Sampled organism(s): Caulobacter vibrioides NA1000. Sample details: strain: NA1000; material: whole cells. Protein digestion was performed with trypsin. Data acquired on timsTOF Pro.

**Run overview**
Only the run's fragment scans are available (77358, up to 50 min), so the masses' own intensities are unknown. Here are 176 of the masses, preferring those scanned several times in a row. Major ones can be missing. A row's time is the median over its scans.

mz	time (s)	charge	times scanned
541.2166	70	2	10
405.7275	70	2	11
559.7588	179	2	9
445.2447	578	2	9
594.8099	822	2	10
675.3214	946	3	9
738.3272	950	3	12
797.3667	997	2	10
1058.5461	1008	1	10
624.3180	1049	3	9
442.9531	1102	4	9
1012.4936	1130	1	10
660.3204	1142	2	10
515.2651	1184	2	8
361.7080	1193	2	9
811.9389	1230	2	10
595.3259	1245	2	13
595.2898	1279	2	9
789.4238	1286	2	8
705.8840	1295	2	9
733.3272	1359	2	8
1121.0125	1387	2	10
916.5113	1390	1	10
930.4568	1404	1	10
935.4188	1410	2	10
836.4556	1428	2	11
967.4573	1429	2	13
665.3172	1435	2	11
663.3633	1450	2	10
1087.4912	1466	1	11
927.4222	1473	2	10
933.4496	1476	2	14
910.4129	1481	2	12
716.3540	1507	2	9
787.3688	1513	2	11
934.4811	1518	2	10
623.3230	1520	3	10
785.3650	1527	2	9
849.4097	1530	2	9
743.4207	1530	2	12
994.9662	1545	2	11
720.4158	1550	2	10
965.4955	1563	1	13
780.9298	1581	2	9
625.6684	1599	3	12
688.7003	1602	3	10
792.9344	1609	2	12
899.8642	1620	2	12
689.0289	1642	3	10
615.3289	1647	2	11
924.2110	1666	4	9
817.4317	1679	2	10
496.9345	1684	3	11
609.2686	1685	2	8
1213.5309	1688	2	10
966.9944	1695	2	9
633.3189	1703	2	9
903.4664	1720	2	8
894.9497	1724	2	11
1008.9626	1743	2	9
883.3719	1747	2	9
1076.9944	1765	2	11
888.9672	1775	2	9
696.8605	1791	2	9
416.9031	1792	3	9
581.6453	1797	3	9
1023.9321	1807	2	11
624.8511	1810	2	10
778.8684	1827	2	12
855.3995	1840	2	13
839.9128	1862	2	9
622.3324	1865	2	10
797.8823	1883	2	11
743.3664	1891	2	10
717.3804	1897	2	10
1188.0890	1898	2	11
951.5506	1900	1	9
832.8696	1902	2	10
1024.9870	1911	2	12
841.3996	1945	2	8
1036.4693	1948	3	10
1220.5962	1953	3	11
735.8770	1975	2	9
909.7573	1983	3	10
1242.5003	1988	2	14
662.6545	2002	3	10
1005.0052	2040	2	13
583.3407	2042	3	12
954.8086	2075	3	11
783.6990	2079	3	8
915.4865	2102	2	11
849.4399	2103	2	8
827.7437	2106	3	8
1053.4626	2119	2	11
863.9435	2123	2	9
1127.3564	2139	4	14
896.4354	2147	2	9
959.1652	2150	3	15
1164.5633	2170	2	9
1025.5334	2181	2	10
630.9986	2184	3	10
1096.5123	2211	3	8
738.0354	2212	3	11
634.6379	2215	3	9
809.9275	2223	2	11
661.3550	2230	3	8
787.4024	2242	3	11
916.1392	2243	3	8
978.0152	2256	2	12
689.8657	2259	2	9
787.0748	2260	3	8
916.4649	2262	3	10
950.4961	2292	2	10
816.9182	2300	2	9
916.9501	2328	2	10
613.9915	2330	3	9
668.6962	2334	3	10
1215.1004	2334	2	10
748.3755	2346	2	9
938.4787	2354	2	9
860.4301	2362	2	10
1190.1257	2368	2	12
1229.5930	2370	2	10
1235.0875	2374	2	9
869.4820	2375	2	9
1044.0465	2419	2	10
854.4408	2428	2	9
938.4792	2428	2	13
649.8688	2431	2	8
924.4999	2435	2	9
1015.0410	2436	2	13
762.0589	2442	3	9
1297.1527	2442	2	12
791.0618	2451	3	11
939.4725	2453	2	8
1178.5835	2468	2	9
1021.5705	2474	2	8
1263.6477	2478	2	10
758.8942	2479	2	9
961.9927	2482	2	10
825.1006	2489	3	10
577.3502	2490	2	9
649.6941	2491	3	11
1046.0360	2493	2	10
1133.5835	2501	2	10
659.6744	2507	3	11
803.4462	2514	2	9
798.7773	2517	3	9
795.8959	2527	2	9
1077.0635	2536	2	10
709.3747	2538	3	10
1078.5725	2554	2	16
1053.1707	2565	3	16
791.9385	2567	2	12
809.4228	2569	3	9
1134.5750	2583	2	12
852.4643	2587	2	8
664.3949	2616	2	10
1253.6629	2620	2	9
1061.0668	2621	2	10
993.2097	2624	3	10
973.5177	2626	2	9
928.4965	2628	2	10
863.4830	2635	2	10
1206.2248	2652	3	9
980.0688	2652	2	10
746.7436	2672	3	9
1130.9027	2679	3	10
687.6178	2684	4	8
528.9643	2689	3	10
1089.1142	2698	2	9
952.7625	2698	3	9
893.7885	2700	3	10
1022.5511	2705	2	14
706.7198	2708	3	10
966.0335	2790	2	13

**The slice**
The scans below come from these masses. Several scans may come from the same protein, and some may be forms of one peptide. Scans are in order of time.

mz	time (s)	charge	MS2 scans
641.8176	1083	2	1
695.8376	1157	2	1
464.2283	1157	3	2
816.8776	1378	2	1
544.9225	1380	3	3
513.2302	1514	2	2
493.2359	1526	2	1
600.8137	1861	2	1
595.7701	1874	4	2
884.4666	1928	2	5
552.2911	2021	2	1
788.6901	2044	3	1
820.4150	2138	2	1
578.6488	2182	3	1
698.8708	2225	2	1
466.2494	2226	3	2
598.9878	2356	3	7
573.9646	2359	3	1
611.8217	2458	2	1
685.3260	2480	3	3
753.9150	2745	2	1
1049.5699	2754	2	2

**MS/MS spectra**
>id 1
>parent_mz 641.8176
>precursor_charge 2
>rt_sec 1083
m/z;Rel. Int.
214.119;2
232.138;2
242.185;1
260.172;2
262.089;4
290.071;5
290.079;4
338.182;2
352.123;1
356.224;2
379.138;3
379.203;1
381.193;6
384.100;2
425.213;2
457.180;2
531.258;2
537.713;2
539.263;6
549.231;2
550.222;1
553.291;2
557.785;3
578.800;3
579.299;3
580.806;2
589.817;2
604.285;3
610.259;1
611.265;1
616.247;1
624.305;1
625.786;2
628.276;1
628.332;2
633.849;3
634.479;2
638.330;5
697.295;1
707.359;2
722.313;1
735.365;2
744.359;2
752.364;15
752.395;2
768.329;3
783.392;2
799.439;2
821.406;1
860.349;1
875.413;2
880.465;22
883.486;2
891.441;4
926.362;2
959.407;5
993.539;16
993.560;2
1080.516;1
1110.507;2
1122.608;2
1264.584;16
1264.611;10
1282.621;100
Candidate: C(cam)EIKNVNSYR
Estimated confidence: 99%
Not ruled out: none
Source protein: Aspartyl/glutamyl-tRNA(Asn/Gln) amidotransferase subunit B (gatB, Q9A5L1)
Peak identities: a2 = 262.089, b2 = 290.079, y2 = 338.182, y3 = 425.213, b4 = 531.258, y4 = 539.263, y9-NH3^2+ = 553.291, b5-NH3 = 628.276, y5 = 638.330, b6 = 744.359, y6 = 752.364, y7 = 880.465, y8 = 993.539, y9 = 1122.608, precursor = 1282.621

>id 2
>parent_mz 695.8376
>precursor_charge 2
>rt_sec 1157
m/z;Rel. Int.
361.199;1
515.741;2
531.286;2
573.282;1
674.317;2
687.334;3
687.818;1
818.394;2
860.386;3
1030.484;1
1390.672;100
Candidate: FGRPDATDEQVR
Estimated confidence: 90%
Not ruled out: none
Source protein: Multidrug/protein/lipid ABC transporter family, ATP-binding and permease protein (CCNA_03383, A0A0H3CD50)
Peak identities: b3 = 361.199, y9^2+ = 515.741, y4 = 531.286, b5 = 573.282, precursor-NH3^2+ = 687.334, y7 = 818.394, b8 = 860.386, y9 = 1030.484, precursor = 1390.672

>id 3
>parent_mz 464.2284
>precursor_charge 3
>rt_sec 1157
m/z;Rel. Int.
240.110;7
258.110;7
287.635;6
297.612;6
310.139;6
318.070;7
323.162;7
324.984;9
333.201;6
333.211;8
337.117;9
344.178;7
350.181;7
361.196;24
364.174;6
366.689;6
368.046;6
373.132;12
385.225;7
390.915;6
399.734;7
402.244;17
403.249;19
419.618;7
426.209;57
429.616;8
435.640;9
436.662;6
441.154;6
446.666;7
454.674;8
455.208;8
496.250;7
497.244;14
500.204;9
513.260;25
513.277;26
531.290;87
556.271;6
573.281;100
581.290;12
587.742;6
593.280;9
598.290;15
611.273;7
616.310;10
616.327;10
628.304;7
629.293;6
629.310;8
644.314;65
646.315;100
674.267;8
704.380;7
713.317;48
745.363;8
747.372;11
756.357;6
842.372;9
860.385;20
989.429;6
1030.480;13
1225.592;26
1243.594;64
The same neutral mass as scan 2, in a different charge state and at about the same time. The peaks in common include that scan's b3, b5, b8, y4 and y9.
Candidate: FGRPDATDEQVR
Estimated confidence: 99%
Not ruled out: none
Source protein: Multidrug/protein/lipid ABC transporter family, ATP-binding and permease protein (CCNA_03383, A0A0H3CD50)
Peak identities: int EQ = 258.110, a3 = 333.201, b3-NH3 = 344.178, b3 = 361.196, b7-H2O^2+ = 364.174, int DEQ = 373.132, y3-NH3 = 385.225, y3 = 402.244, int GRPD = 426.209, y4-H2O = 513.277, y4 = 531.290, b5 = 573.281, y5-H2O = 628.304, y5-NH3 = 629.293, b6 = 644.314, y5 = 646.315, b7 = 745.363, y6 = 747.372, b8-H2O = 842.372, b8 = 860.385, b9 = 989.429, y9 = 1030.480, y11-H2O = 1225.592, y11 = 1243.594

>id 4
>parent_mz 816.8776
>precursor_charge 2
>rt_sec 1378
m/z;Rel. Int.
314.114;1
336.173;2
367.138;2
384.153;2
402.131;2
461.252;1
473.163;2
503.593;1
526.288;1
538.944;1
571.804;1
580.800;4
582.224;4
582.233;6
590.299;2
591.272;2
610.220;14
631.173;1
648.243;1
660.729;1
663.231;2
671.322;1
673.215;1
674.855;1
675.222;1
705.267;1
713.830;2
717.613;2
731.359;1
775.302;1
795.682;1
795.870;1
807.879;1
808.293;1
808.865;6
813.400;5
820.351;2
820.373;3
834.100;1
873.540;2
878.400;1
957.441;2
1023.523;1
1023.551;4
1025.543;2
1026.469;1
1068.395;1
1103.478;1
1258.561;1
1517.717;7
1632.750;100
Candidate: DGDNAHPIGPEFAHR
Estimated confidence: 90%
Not ruled out: none
Source protein: Acyl-CoA dehydrogenase (CCNA_01368, A0A0H3C7R5)
Peak identities: b4 = 402.131, b5 = 473.163, y10-H2O^2+ = 571.804, y10^2+ = 580.800, a6 = 582.224, b6 = 610.220, precursor-H2O^2+ = 807.879, y7 = 813.400, b8 = 820.351, y9 = 1023.551, b11 = 1103.478, y14 = 1517.717, precursor = 1632.750

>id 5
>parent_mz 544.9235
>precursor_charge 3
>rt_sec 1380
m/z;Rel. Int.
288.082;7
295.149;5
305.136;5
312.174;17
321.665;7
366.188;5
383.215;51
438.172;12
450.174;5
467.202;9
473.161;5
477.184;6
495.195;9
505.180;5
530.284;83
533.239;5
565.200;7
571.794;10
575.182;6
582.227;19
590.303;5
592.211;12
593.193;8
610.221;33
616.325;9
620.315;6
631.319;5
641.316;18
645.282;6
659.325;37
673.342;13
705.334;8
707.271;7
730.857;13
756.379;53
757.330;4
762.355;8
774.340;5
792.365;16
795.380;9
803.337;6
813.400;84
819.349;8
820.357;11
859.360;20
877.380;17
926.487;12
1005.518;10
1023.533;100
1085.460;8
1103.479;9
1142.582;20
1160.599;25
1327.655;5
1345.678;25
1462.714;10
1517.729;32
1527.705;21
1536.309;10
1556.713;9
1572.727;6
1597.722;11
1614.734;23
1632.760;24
The same neutral mass as scan 4, at another charge and at about the same time. Recurring here: that scan's b5, b6, b8, b11, y7, y9 and y14.
Candidate: DGDNAHPIGPEFAHR
Estimated confidence: 99%
Not ruled out: none
Source protein: Acyl-CoA dehydrogenase (CCNA_01368, A0A0H3C7R5)
Peak identities: b3 = 288.082, y2-NH3 = 295.149, y2 = 312.174, y3-NH3 = 366.188, y3 = 383.215, int DNAH = 438.172, b5 = 473.161, y4 = 530.284, y10-H2O^2+ = 571.794, a6 = 582.227, b6-H2O = 592.211, b6-NH3 = 593.193, b6 = 610.221, y11^2+ = 616.325, y5-H2O = 641.316, y5 = 659.325, y12^2+ = 673.342, b7 = 707.271, y13^2+ = 730.857, y6 = 756.379, a8 = 792.365, y7-H2O = 795.380, b8-NH3 = 803.337, y7 = 813.400, b8 = 820.357, b9-H2O = 859.360, b9 = 877.380, y8 = 926.487, y9-H2O = 1005.518, y9 = 1023.533, b11-H2O = 1085.460, b11 = 1103.479, y10-H2O = 1142.582, y10 = 1160.599, y12-H2O = 1327.655, y12 = 1345.678, y14 = 1517.729, precursor = 1632.760

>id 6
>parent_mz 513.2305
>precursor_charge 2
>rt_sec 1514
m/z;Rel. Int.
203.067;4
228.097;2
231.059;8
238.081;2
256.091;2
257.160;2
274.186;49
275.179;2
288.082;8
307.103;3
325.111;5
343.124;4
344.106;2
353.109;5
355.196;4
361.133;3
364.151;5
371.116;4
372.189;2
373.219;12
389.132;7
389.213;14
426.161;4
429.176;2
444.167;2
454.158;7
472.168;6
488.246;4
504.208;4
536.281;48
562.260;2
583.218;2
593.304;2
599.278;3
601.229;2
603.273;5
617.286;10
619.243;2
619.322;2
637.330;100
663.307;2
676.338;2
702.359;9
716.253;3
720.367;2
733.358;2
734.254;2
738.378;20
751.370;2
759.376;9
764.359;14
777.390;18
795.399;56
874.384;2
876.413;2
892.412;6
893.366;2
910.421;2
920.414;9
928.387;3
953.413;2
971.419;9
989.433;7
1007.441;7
Candidate: DDGTTFDVR
Estimated confidence: 99%
Not ruled out: none
Source protein: Aspartyl/glutamyl-tRNA(Asn/Gln) amidotransferase subunit B (gatB, Q9A5L1)
Peak identities: a2 = 203.067, b2 = 231.059, y2-NH3 = 257.160, y2 = 274.186, b3 = 288.082, a4 = 361.133, int TFD = 364.151, b4-H2O = 371.116, y3-NH3 = 372.189, b4 = 389.132, y3 = 389.213, b5-H2O = 472.168, y4 = 536.281, y5-H2O = 619.322, y5 = 637.330, y6-H2O = 720.367, b7-H2O = 734.254, y6 = 738.378, y7-H2O = 777.390, y7 = 795.399, y8-H2O = 892.412, y8 = 910.421
Further peaks fit a co-eluting peptide: EMFEDPTR/2 at m/z 512.72, with y3 = 373.219, y4 = 488.246, y5 = 617.286, y6 = 764.359

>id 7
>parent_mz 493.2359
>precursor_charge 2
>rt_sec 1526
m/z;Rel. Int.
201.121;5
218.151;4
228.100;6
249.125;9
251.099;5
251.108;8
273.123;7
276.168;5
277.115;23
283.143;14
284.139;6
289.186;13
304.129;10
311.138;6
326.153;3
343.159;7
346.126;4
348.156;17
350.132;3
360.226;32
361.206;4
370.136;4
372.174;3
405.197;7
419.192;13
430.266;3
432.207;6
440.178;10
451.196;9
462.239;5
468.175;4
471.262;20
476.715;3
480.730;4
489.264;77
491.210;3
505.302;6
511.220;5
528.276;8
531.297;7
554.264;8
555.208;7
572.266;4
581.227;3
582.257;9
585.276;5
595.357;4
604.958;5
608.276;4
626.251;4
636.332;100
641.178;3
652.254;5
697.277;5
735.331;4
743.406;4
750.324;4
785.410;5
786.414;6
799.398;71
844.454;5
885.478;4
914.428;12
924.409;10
Candidate: ADYFEAAAK
Estimated confidence: 99%
Not ruled out: none
Source protein: Aspartyl/glutamyl-tRNA(Asn/Gln) amidotransferase subunit B (gatB, Q9A5L1)
Peak identities: y2-NH3 = 201.121, y2 = 218.151, int FE-CO = 249.125, int FE = 277.115, int YF-CO = 283.143, y3 = 289.186, int YF = 311.138, int EAAA = 343.159, int FEA = 348.156, b3 = 350.132, y4 = 360.226, int FEAA = 419.192, int YFE = 440.178, y5-H2O = 471.262, y5 = 489.264, int YFEA = 511.220, int DYFE = 555.208, b5 = 626.251, y6 = 636.332, b6 = 697.277, y7 = 799.398, y8 = 914.428

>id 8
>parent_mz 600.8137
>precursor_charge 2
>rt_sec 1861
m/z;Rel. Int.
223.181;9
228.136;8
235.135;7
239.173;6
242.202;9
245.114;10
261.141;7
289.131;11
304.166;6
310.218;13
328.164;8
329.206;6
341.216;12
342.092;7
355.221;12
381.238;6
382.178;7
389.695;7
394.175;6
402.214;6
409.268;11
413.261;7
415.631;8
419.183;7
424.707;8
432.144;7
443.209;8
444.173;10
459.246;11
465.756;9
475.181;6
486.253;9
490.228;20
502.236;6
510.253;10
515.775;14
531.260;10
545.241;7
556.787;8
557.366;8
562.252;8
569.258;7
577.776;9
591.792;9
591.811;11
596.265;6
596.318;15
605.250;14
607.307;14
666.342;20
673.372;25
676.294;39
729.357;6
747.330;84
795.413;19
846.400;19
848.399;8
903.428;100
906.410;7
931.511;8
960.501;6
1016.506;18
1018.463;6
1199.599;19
Candidate: ALLGVAADADER
Estimated confidence: 99%
Not ruled out: none
Source protein: DnaJ-family chaperone protein (CCNA_00965, A0A0H3C526)
Peak identities: int GVA = 228.136, y2 = 304.166, y9-H2O^2+ = 443.209, y4 = 490.228, y11-NH3^2+ = 556.787, precursor-H2O^2+ = 591.811, y5 = 605.250, y6 = 676.294, y7 = 747.330, y8 = 846.400, y9 = 903.428, y10 = 1016.506

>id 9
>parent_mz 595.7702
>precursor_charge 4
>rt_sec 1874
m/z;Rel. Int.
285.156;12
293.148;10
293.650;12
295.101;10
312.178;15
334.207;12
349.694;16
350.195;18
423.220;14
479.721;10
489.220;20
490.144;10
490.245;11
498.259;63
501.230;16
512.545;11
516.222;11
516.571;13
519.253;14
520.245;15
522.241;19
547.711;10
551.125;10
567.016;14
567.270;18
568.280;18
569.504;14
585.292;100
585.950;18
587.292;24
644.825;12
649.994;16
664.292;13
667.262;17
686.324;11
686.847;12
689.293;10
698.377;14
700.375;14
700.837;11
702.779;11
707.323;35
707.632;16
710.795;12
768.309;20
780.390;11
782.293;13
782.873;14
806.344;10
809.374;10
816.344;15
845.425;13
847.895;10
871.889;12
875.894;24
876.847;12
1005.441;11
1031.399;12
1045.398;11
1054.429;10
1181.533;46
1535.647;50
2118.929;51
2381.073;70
Candidate: DKQEEGEEM(ox)AKEDFLSWHR
Estimated confidence: 99%
Not ruled out: none
Source protein: Acyl-CoA dehydrogenase (CCNA_01368, A0A0H3C7R5)
Peak identities: y4^2+ = 293.148, y2 = 312.178, y5^2+ = 349.694, y6^2+ = 423.220, y3 = 498.259, b4 = 501.230, b13^3+ = 512.545, y12^3+ = 522.241, y4-H2O = 567.270, y4 = 585.292, y10^2+ = 644.825, y5 = 698.377, b12^2+ = 710.795, b13^2+ = 768.309, y12^2+ = 782.873, b7 = 816.344, y14^2+ = 875.894, y17-H2O = 2118.929

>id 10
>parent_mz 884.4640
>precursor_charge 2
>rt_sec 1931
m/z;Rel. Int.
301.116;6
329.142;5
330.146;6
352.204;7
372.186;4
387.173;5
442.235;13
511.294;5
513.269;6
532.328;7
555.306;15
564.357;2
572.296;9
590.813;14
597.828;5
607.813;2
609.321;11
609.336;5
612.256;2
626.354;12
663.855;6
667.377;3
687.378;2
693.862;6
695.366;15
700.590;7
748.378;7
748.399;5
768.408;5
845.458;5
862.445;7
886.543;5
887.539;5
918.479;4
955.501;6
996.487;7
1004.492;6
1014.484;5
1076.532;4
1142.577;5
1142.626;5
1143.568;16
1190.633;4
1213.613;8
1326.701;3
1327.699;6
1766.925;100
Candidate: DNVLLAPEAAQDEVRK
Estimated confidence: 90%
Not ruled out: none
Source protein: Putative aldolase class 2 protein CC_1201 (CC_1201, Q9A8Z4)
Peak identities: b3 = 329.142, b4 = 442.235, b5 = 555.306, b6-NH3 = 609.321, b6 = 626.354, y12^2+ = 663.855, y7 = 845.458, y10 = 1142.577, y11 = 1213.613, y12 = 1326.701

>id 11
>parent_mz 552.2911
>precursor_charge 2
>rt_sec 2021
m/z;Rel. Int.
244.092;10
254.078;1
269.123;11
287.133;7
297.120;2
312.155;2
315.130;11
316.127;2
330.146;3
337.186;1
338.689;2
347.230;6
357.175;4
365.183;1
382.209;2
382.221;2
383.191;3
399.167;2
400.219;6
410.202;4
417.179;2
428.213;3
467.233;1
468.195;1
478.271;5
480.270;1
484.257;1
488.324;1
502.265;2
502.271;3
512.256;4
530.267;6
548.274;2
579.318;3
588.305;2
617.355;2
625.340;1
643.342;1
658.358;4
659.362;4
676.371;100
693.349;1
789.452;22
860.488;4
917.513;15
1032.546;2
Candidate: ADGALPTMSLK
Estimated confidence: 99%
Not ruled out: none
Source protein: Putative aldolase class 2 protein CC_1201 (CC_1201, Q9A8Z4)
Peak identities: b3 = 244.092, a4 = 287.133, b4-H2O = 297.120, b4 = 315.130, int PTM = 330.146, y6^2+ = 338.689, y3 = 347.230, int DGAL = 357.175, a5 = 400.219, b5-H2O = 410.202, int PTMS = 417.179, b5 = 428.213, y4 = 478.271, int PTMSL = 530.267, y5 = 579.318, y6-H2O = 658.358, y6 = 676.371, y7 = 789.452, y8 = 860.488, y9 = 917.513, y10 = 1032.546

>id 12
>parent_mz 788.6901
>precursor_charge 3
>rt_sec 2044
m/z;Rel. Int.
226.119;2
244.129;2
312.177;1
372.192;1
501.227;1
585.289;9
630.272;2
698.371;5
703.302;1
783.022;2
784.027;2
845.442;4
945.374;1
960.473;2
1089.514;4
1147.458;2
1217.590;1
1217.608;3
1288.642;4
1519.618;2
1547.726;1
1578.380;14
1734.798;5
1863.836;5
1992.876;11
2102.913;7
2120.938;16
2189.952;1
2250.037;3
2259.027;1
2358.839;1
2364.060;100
Compared with scan 9, the neutral mass is about 16.00 Da lighter. Recurring here: that scan's b4, y2, y4 and y5.
Candidate: DKQEEGEEMAKEDFLSWHR
Estimated confidence: 99%
Not ruled out: none
Source protein: Acyl-CoA dehydrogenase (CCNA_01368, A0A0H3C7R5)
Peak identities: b2-H2O = 226.119, b2 = 244.129, y2 = 312.177, b3 = 372.192, b4 = 501.227, y4 = 585.289, b5 = 630.272, y5 = 698.371, precursor-NH3^3+ = 783.022, y6 = 845.442, b8 = 945.374, y7 = 960.473, y8 = 1089.514, b10 = 1147.458, y9 = 1217.608, y10 = 1288.642, b13 = 1519.618, y14 = 1734.798, y15 = 1863.836, y16 = 1992.876, y17-H2O = 2102.913, y17 = 2120.938, b18 = 2189.952, precursor = 2364.060

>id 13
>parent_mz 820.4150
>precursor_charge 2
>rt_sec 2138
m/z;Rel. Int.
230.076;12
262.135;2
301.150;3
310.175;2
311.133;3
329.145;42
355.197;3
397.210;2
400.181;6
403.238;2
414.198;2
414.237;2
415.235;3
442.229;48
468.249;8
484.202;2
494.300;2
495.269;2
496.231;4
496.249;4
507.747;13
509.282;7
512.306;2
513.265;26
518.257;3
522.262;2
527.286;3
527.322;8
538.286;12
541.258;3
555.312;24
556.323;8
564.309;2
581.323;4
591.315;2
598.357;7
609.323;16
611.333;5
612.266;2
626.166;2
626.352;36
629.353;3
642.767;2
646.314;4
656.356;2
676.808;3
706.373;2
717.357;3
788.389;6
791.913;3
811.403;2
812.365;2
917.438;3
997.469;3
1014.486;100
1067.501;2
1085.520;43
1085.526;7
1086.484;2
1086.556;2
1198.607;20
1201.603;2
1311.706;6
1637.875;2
Relative to scan 10, the neutral mass is about 128.10 Da lighter. The peaks in common include that scan's b3, b4, b5 and b6. Moved by the same mass: that scan's y7 to 717.357 (y6 here), y10 to 1014.486 (y9 here), y11 to 1085.520 (y10 here), y12 to 1198.607 (y11 here).
Candidate: DNVLLAPEAAQDEVR
Estimated confidence: 99%
Not ruled out: none
Source protein: Putative aldolase class 2 protein CC_1201 (CC_1201, Q9A8Z4)
Peak identities: b2 = 230.076, a3 = 301.150, b3-H2O = 311.133, b3 = 329.145, int EAAQ = 400.181, a4 = 414.237, b4 = 442.229, y9^2+ = 507.747, y4 = 518.257, a5 = 527.322, b5-NH3 = 538.286, b5 = 555.312, a6 = 598.357, b6-NH3 = 609.323, int PEAAQD = 612.266, b6 = 626.352, y5 = 646.314, y12^2+ = 656.356, b7-NH3 = 706.373, y6 = 717.357, y7 = 788.389, precursor-H2O^2+ = 811.403, y8 = 917.438, y9-NH3 = 997.469, y9 = 1014.486, y10-H2O = 1067.501, y10 = 1085.520, y11 = 1198.607, y12 = 1311.706

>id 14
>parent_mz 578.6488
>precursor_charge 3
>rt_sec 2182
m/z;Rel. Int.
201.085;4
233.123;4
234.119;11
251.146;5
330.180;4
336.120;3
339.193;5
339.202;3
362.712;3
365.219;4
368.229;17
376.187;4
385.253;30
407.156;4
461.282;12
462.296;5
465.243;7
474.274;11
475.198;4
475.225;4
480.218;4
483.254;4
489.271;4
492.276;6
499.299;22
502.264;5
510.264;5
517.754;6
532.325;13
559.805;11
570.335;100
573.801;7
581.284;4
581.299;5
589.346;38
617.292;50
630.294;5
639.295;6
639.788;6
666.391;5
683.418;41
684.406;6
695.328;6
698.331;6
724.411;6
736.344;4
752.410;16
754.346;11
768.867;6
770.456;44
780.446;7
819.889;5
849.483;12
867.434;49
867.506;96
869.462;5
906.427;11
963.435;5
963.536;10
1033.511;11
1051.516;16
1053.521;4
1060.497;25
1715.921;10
Candidate: LHPIAGYDPSLANPLR
Estimated confidence: 99%
Not ruled out: none
Source protein: CoA pyrophosphatase (CCNA_00412, A0A0H3C5T9)
Peak identities: b2 = 251.146, int GYD = 336.120, int PIAG = 339.202, y3-NH3 = 368.229, y3 = 385.253, int AGYD = 407.156, b4 = 461.282, y9-NH3^2+ = 483.254, y4 = 499.299, int PIAGY = 502.264, b5 = 532.325, y5 = 570.335, b11-H2O^2+ = 573.801, b6 = 589.346, int PIAGYD = 617.292, y6-NH3 = 666.391, y6 = 683.418, a7 = 724.411, b7 = 752.410, y7 = 770.456, y8-H2O = 849.483, b8 = 867.434, y8 = 867.506, b10-H2O = 1033.511, b10 = 1051.516

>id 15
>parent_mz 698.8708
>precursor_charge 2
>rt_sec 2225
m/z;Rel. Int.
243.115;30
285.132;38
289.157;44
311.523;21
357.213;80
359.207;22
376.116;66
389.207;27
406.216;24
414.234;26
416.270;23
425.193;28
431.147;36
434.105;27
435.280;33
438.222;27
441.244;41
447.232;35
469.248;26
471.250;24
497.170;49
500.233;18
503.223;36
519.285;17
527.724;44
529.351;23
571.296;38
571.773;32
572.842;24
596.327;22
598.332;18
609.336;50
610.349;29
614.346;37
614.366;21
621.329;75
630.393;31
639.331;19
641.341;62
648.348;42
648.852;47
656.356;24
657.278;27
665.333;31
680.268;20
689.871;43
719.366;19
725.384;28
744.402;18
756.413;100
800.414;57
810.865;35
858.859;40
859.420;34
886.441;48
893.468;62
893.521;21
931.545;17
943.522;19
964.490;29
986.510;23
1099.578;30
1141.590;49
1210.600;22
Candidate: GVVTFHTGYLFR
Estimated confidence: 90%
Not ruled out: none
Source protein: Uncharacterized protein (CCNA_00111, A0A0H3C3T1)
Peak identities: b4 = 357.213, y7-H2O^2+ = 438.222, y7^2+ = 447.232, y9^2+ = 571.296, y4 = 598.332, b6 = 641.341, precursor-H2O^2+ = 689.871, y6 = 756.413, y7 = 893.468, y9 = 1141.590

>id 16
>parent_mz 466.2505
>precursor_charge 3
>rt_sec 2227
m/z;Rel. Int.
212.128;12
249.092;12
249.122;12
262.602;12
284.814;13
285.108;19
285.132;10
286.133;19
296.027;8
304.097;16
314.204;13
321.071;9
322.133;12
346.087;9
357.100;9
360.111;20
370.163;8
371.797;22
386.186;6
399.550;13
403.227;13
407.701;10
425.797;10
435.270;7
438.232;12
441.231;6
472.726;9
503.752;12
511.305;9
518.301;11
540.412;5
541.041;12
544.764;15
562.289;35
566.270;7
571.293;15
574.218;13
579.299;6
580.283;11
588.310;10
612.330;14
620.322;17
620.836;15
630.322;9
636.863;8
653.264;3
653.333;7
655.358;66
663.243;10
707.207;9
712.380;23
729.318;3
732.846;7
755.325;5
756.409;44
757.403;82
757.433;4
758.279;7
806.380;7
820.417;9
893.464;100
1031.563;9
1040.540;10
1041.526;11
The same neutral mass as scan 15, at another charge and at about the same time. The peaks in common include scan 15's y6, y7 and y9^2+.
Candidate: GVVTFHTGYLFR
Estimated confidence: 99%
Not ruled out: none
Source protein: Uncharacterized protein (CCNA_00111, A0A0H3C3T1)
Peak identities: int TFH = 386.186, y3 = 435.270, y7-H2O^2+ = 438.232, b9-H2O^2+ = 472.726, y9-H2O^2+ = 562.289, y9^2+ = 571.293, y10^2+ = 620.836, y5 = 655.358, y6 = 756.409, y7 = 893.464, y8 = 1040.540

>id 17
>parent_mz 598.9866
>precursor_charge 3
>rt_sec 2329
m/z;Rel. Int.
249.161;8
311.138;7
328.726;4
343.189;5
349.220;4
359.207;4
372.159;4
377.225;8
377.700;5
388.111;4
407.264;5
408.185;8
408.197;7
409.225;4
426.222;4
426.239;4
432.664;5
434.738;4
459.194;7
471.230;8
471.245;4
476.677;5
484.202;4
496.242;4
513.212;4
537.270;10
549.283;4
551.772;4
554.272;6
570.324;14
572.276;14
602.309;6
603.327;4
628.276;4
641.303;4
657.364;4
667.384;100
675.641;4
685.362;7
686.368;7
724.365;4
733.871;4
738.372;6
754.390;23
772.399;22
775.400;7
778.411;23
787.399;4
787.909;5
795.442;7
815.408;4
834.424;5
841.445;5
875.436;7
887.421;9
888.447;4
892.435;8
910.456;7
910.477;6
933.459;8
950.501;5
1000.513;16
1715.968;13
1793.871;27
Candidate: LYGHTLSLDQPYFLK
Estimated confidence: 99%
Not ruled out: none
Source protein: Multidrug/protein/lipid ABC transporter family, ATP-binding and permease protein (CCNA_03383, A0A0H3CD50)
Peak identities: a2 = 249.161, int YF = 311.138, b6^2+ = 343.189, b7-H2O^2+ = 377.700, y3 = 407.264, b4 = 471.230, b5-H2O = 554.272, y4 = 570.324, b5 = 572.276, y10-H2O^2+ = 603.327, y5 = 667.384, b6 = 685.362, b7-H2O = 754.390, b7 = 772.399, y6-NH3 = 778.411, y6 = 795.442, y14^2+ = 841.445, y7 = 910.477, b9 = 1000.513

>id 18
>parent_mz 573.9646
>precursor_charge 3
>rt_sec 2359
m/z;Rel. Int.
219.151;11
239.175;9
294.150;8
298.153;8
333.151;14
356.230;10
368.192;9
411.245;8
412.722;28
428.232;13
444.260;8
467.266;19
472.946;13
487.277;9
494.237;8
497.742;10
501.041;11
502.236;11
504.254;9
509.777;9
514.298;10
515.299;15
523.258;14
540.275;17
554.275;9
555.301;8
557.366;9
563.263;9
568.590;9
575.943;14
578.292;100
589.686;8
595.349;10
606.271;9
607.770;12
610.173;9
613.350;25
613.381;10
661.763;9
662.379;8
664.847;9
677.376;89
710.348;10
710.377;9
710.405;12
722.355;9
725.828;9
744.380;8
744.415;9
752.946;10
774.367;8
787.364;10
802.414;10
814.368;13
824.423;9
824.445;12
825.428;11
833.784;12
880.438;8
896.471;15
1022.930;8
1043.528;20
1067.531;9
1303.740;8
Candidate: DKPQALGWFVGQVM(ox)K
Estimated confidence: 99%
Not ruled out: none
Source protein: Aspartyl/glutamyl-tRNA(Asn/Gln) amidotransferase subunit B (gatB, Q9A5L1)
Peak identities: y2 = 294.150, y7^2+ = 412.722, y4-NH3 = 504.254, y5-CH4SO = 514.298, b5-NH3 = 523.258, b5 = 540.275, y5 = 578.292, y6 = 677.376, b7 = 710.377, y7 = 824.423, b8 = 896.471, b9 = 1043.528, y9 = 1067.531

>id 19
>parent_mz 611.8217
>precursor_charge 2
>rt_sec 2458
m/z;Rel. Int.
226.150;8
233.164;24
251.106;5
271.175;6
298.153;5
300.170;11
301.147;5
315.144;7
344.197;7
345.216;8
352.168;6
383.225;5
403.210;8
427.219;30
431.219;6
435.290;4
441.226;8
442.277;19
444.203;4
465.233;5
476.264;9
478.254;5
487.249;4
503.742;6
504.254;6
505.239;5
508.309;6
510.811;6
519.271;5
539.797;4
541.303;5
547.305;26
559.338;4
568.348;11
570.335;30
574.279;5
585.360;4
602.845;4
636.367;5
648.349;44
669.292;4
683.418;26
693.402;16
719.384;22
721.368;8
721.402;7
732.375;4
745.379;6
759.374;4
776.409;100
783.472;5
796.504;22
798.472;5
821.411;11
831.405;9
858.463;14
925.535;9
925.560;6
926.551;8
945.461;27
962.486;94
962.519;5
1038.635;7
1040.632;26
Candidate: FIWGATAGMLR
Estimated confidence: 99%
Not ruled out: none
Source protein: CoA pyrophosphatase (CCNA_00412, A0A0H3C5T9)
Peak identities: a2 = 233.164, y2-NH3 = 271.175, int IW = 300.170, int WGA = 315.144, y4 = 476.264, b4 = 504.254, y5 = 547.305, y6 = 648.349, y7 = 719.384, y8-NH3 = 759.374, y8 = 776.409, y9-NH3 = 945.461, y9 = 962.486

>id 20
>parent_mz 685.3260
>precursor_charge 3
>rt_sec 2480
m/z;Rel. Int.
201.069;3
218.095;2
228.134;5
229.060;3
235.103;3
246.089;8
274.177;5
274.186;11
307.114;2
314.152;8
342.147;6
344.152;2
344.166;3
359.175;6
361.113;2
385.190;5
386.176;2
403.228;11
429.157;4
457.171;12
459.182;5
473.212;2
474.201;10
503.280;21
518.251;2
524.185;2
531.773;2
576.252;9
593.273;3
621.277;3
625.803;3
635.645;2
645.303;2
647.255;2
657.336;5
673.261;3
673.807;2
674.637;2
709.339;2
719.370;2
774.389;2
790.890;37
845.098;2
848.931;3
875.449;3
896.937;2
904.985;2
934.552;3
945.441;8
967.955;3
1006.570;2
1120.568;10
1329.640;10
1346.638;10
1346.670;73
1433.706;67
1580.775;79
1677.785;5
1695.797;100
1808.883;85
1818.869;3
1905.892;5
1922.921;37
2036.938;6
Candidate: MNLDFSPEDLAFRDEVR
Estimated confidence: 99%
Not ruled out: none
Source protein: Acyl-CoA dehydrogenase (CCNA_01368, A0A0H3C7R5)
Peak identities: a2 = 218.095, int NL = 228.134, b2-NH3 = 229.060, b2 = 246.089, y2 = 274.186, b3-NH3 = 342.147, b3 = 359.175, y3 = 403.228, b4-NH3 = 457.171, b4 = 474.201, y8^2+ = 503.280, y4 = 518.251, a5 = 593.273, b5 = 621.277, y5-NH3 = 657.336, y13^2+ = 790.890, y7-NH3 = 875.449, y9 = 1120.568, y11-NH3 = 1329.640, y11 = 1346.670, y12 = 1433.706, y13 = 1580.775, y14-H2O = 1677.785, y14 = 1695.797, y15 = 1808.883, y16-NH3 = 1905.892, y16 = 1922.921

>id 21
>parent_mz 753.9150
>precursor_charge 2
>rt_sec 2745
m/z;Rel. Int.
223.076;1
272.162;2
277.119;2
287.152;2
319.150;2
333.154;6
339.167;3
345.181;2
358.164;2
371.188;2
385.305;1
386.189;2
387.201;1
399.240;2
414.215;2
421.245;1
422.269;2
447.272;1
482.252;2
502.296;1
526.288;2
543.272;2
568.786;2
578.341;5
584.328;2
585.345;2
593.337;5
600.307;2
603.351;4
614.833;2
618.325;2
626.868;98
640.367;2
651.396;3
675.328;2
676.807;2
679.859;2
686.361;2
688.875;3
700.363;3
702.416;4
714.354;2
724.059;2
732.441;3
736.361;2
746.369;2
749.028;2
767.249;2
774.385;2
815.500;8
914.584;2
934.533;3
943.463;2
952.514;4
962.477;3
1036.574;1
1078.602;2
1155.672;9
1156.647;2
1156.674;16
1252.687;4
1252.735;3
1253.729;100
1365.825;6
Candidate: IQEGISFLLIDMK
Estimated confidence: 60%
Not ruled out: none
Source protein: Acyl-CoA dehydrogenase (CCNA_01368, A0A0H3C7R5), if the peptide is right
Peak identities: b3 = 371.188, y6 = 732.441

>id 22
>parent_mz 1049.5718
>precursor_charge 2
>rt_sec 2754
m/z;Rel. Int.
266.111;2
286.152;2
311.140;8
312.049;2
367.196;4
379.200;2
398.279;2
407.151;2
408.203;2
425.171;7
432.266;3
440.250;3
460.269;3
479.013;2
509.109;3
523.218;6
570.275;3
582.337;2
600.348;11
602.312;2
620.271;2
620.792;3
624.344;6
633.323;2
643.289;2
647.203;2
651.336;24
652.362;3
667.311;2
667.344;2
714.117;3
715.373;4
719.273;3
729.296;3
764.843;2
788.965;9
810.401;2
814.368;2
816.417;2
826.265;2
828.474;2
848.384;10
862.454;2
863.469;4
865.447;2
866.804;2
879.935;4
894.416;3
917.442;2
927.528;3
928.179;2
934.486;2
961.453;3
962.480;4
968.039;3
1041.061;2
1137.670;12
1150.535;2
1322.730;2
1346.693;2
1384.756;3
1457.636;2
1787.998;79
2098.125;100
Candidate: YFPDPDLLPLVLDPAWVK
Estimated confidence: 99%
Not ruled out: none
Source protein: Aspartyl/glutamyl-tRNA(Asn/Gln) amidotransferase subunit B (gatB, Q9A5L1)
Peak identities: b2 = 311.140, y3 = 432.266, b4 = 523.218, y5 = 600.348, b5 = 620.271, int PDPDLL = 651.336, y6 = 715.373, y7 = 828.474, b7 = 848.384, y8 = 927.528, b8 = 961.453, y17^2+ = 968.039, precursor-NH3^2+ = 1041.061, y10 = 1137.670, y16 = 1787.998, precursor = 2098.125

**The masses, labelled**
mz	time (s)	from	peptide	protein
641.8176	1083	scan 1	C(cam)EIKNVNSYR	gatB
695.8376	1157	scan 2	FGRPDATDEQVR	Multidrug/protein/lipid ABC transporter family, ATP-binding and permease protein (A0A0H3CD50)
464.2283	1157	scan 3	FGRPDATDEQVR	Multidrug/protein/lipid ABC transporter family, ATP-binding and permease protein (A0A0H3CD50)
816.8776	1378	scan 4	DGDNAHPIGPEFAHR	Acyl-CoA dehydrogenase (A0A0H3C7R5)
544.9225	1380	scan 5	DGDNAHPIGPEFAHR	Acyl-CoA dehydrogenase (A0A0H3C7R5)
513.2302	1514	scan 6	DDGTTFDVR	gatB
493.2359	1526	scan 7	ADYFEAAAK	gatB
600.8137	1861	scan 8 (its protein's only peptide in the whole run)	ALLGVAADADER	DnaJ-family chaperone protein (A0A0H3C526) (rests on one peptide)
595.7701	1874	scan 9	DKQEEGEEM(ox)AKEDFLSWHR	Acyl-CoA dehydrogenase (A0A0H3C7R5)
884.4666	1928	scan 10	DNVLLAPEAAQDEVRK	CC_1201
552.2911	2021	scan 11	ADGALPTMSLK	CC_1201
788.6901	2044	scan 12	DKQEEGEEMAKEDFLSWHR	Acyl-CoA dehydrogenase (A0A0H3C7R5)
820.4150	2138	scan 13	DNVLLAPEAAQDEVR	CC_1201
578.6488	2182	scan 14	LHPIAGYDPSLANPLR	CoA pyrophosphatase (A0A0H3C5T9)
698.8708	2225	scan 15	GVVTFHTGYLFR	Uncharacterized protein (A0A0H3C3T1)
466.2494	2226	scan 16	GVVTFHTGYLFR	Uncharacterized protein (A0A0H3C3T1)
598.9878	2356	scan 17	LYGHTLSLDQPYFLK	Multidrug/protein/lipid ABC transporter family, ATP-binding and permease protein (A0A0H3CD50)
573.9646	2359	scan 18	DKPQALGWFVGQVM(ox)K	gatB
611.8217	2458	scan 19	FIWGATAGMLR	CoA pyrophosphatase (A0A0H3C5T9)
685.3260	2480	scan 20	MNLDFSPEDLAFRDEVR	Acyl-CoA dehydrogenase (A0A0H3C7R5)
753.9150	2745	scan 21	IQEGISFLLIDMK (uncertain)	Acyl-CoA dehydrogenase (A0A0H3C7R5), if the peptide is right
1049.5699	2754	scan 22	YFPDPDLLPLVLDPAWVK	gatB

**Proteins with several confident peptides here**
- Scans 1, 6, 7, 18 and 22: 5 peptides of Aspartyl/glutamyl-tRNA(Asn/Gln) amidotransferase subunit B (gatB, Q9A5L1). These scans cover residues 122-130, 234-243, 294-311, 349-357 and 462-476 of its 498 residues.
- Scans 2, 3 and 17: 2 peptides of Multidrug/protein/lipid ABC transporter family, ATP-binding and permease protein (CCNA_03383, A0A0H3CD50). These scans cover residues 133-147 and 472-483 of its 617 residues.
- Scans 4, 5, 9, 12 and 20: 3 peptides of Acyl-CoA dehydrogenase (CCNA_01368, A0A0H3C7R5). These scans cover residues 1-17, 30-48 and 358-372 of its 404 residues. Scan 21 may belong here too.
- Scans 10, 11 and 13: 3 peptides of Putative aldolase class 2 protein CC_1201 (CC_1201, Q9A8Z4). These scans cover residues 2-12 and 212-227 of its 257 residues.
- Scans 14 and 19: 2 peptides of CoA pyrophosphatase (CCNA_00412, A0A0H3C5T9). These scans cover residues 14-29 and 190-200 of its 216 residues.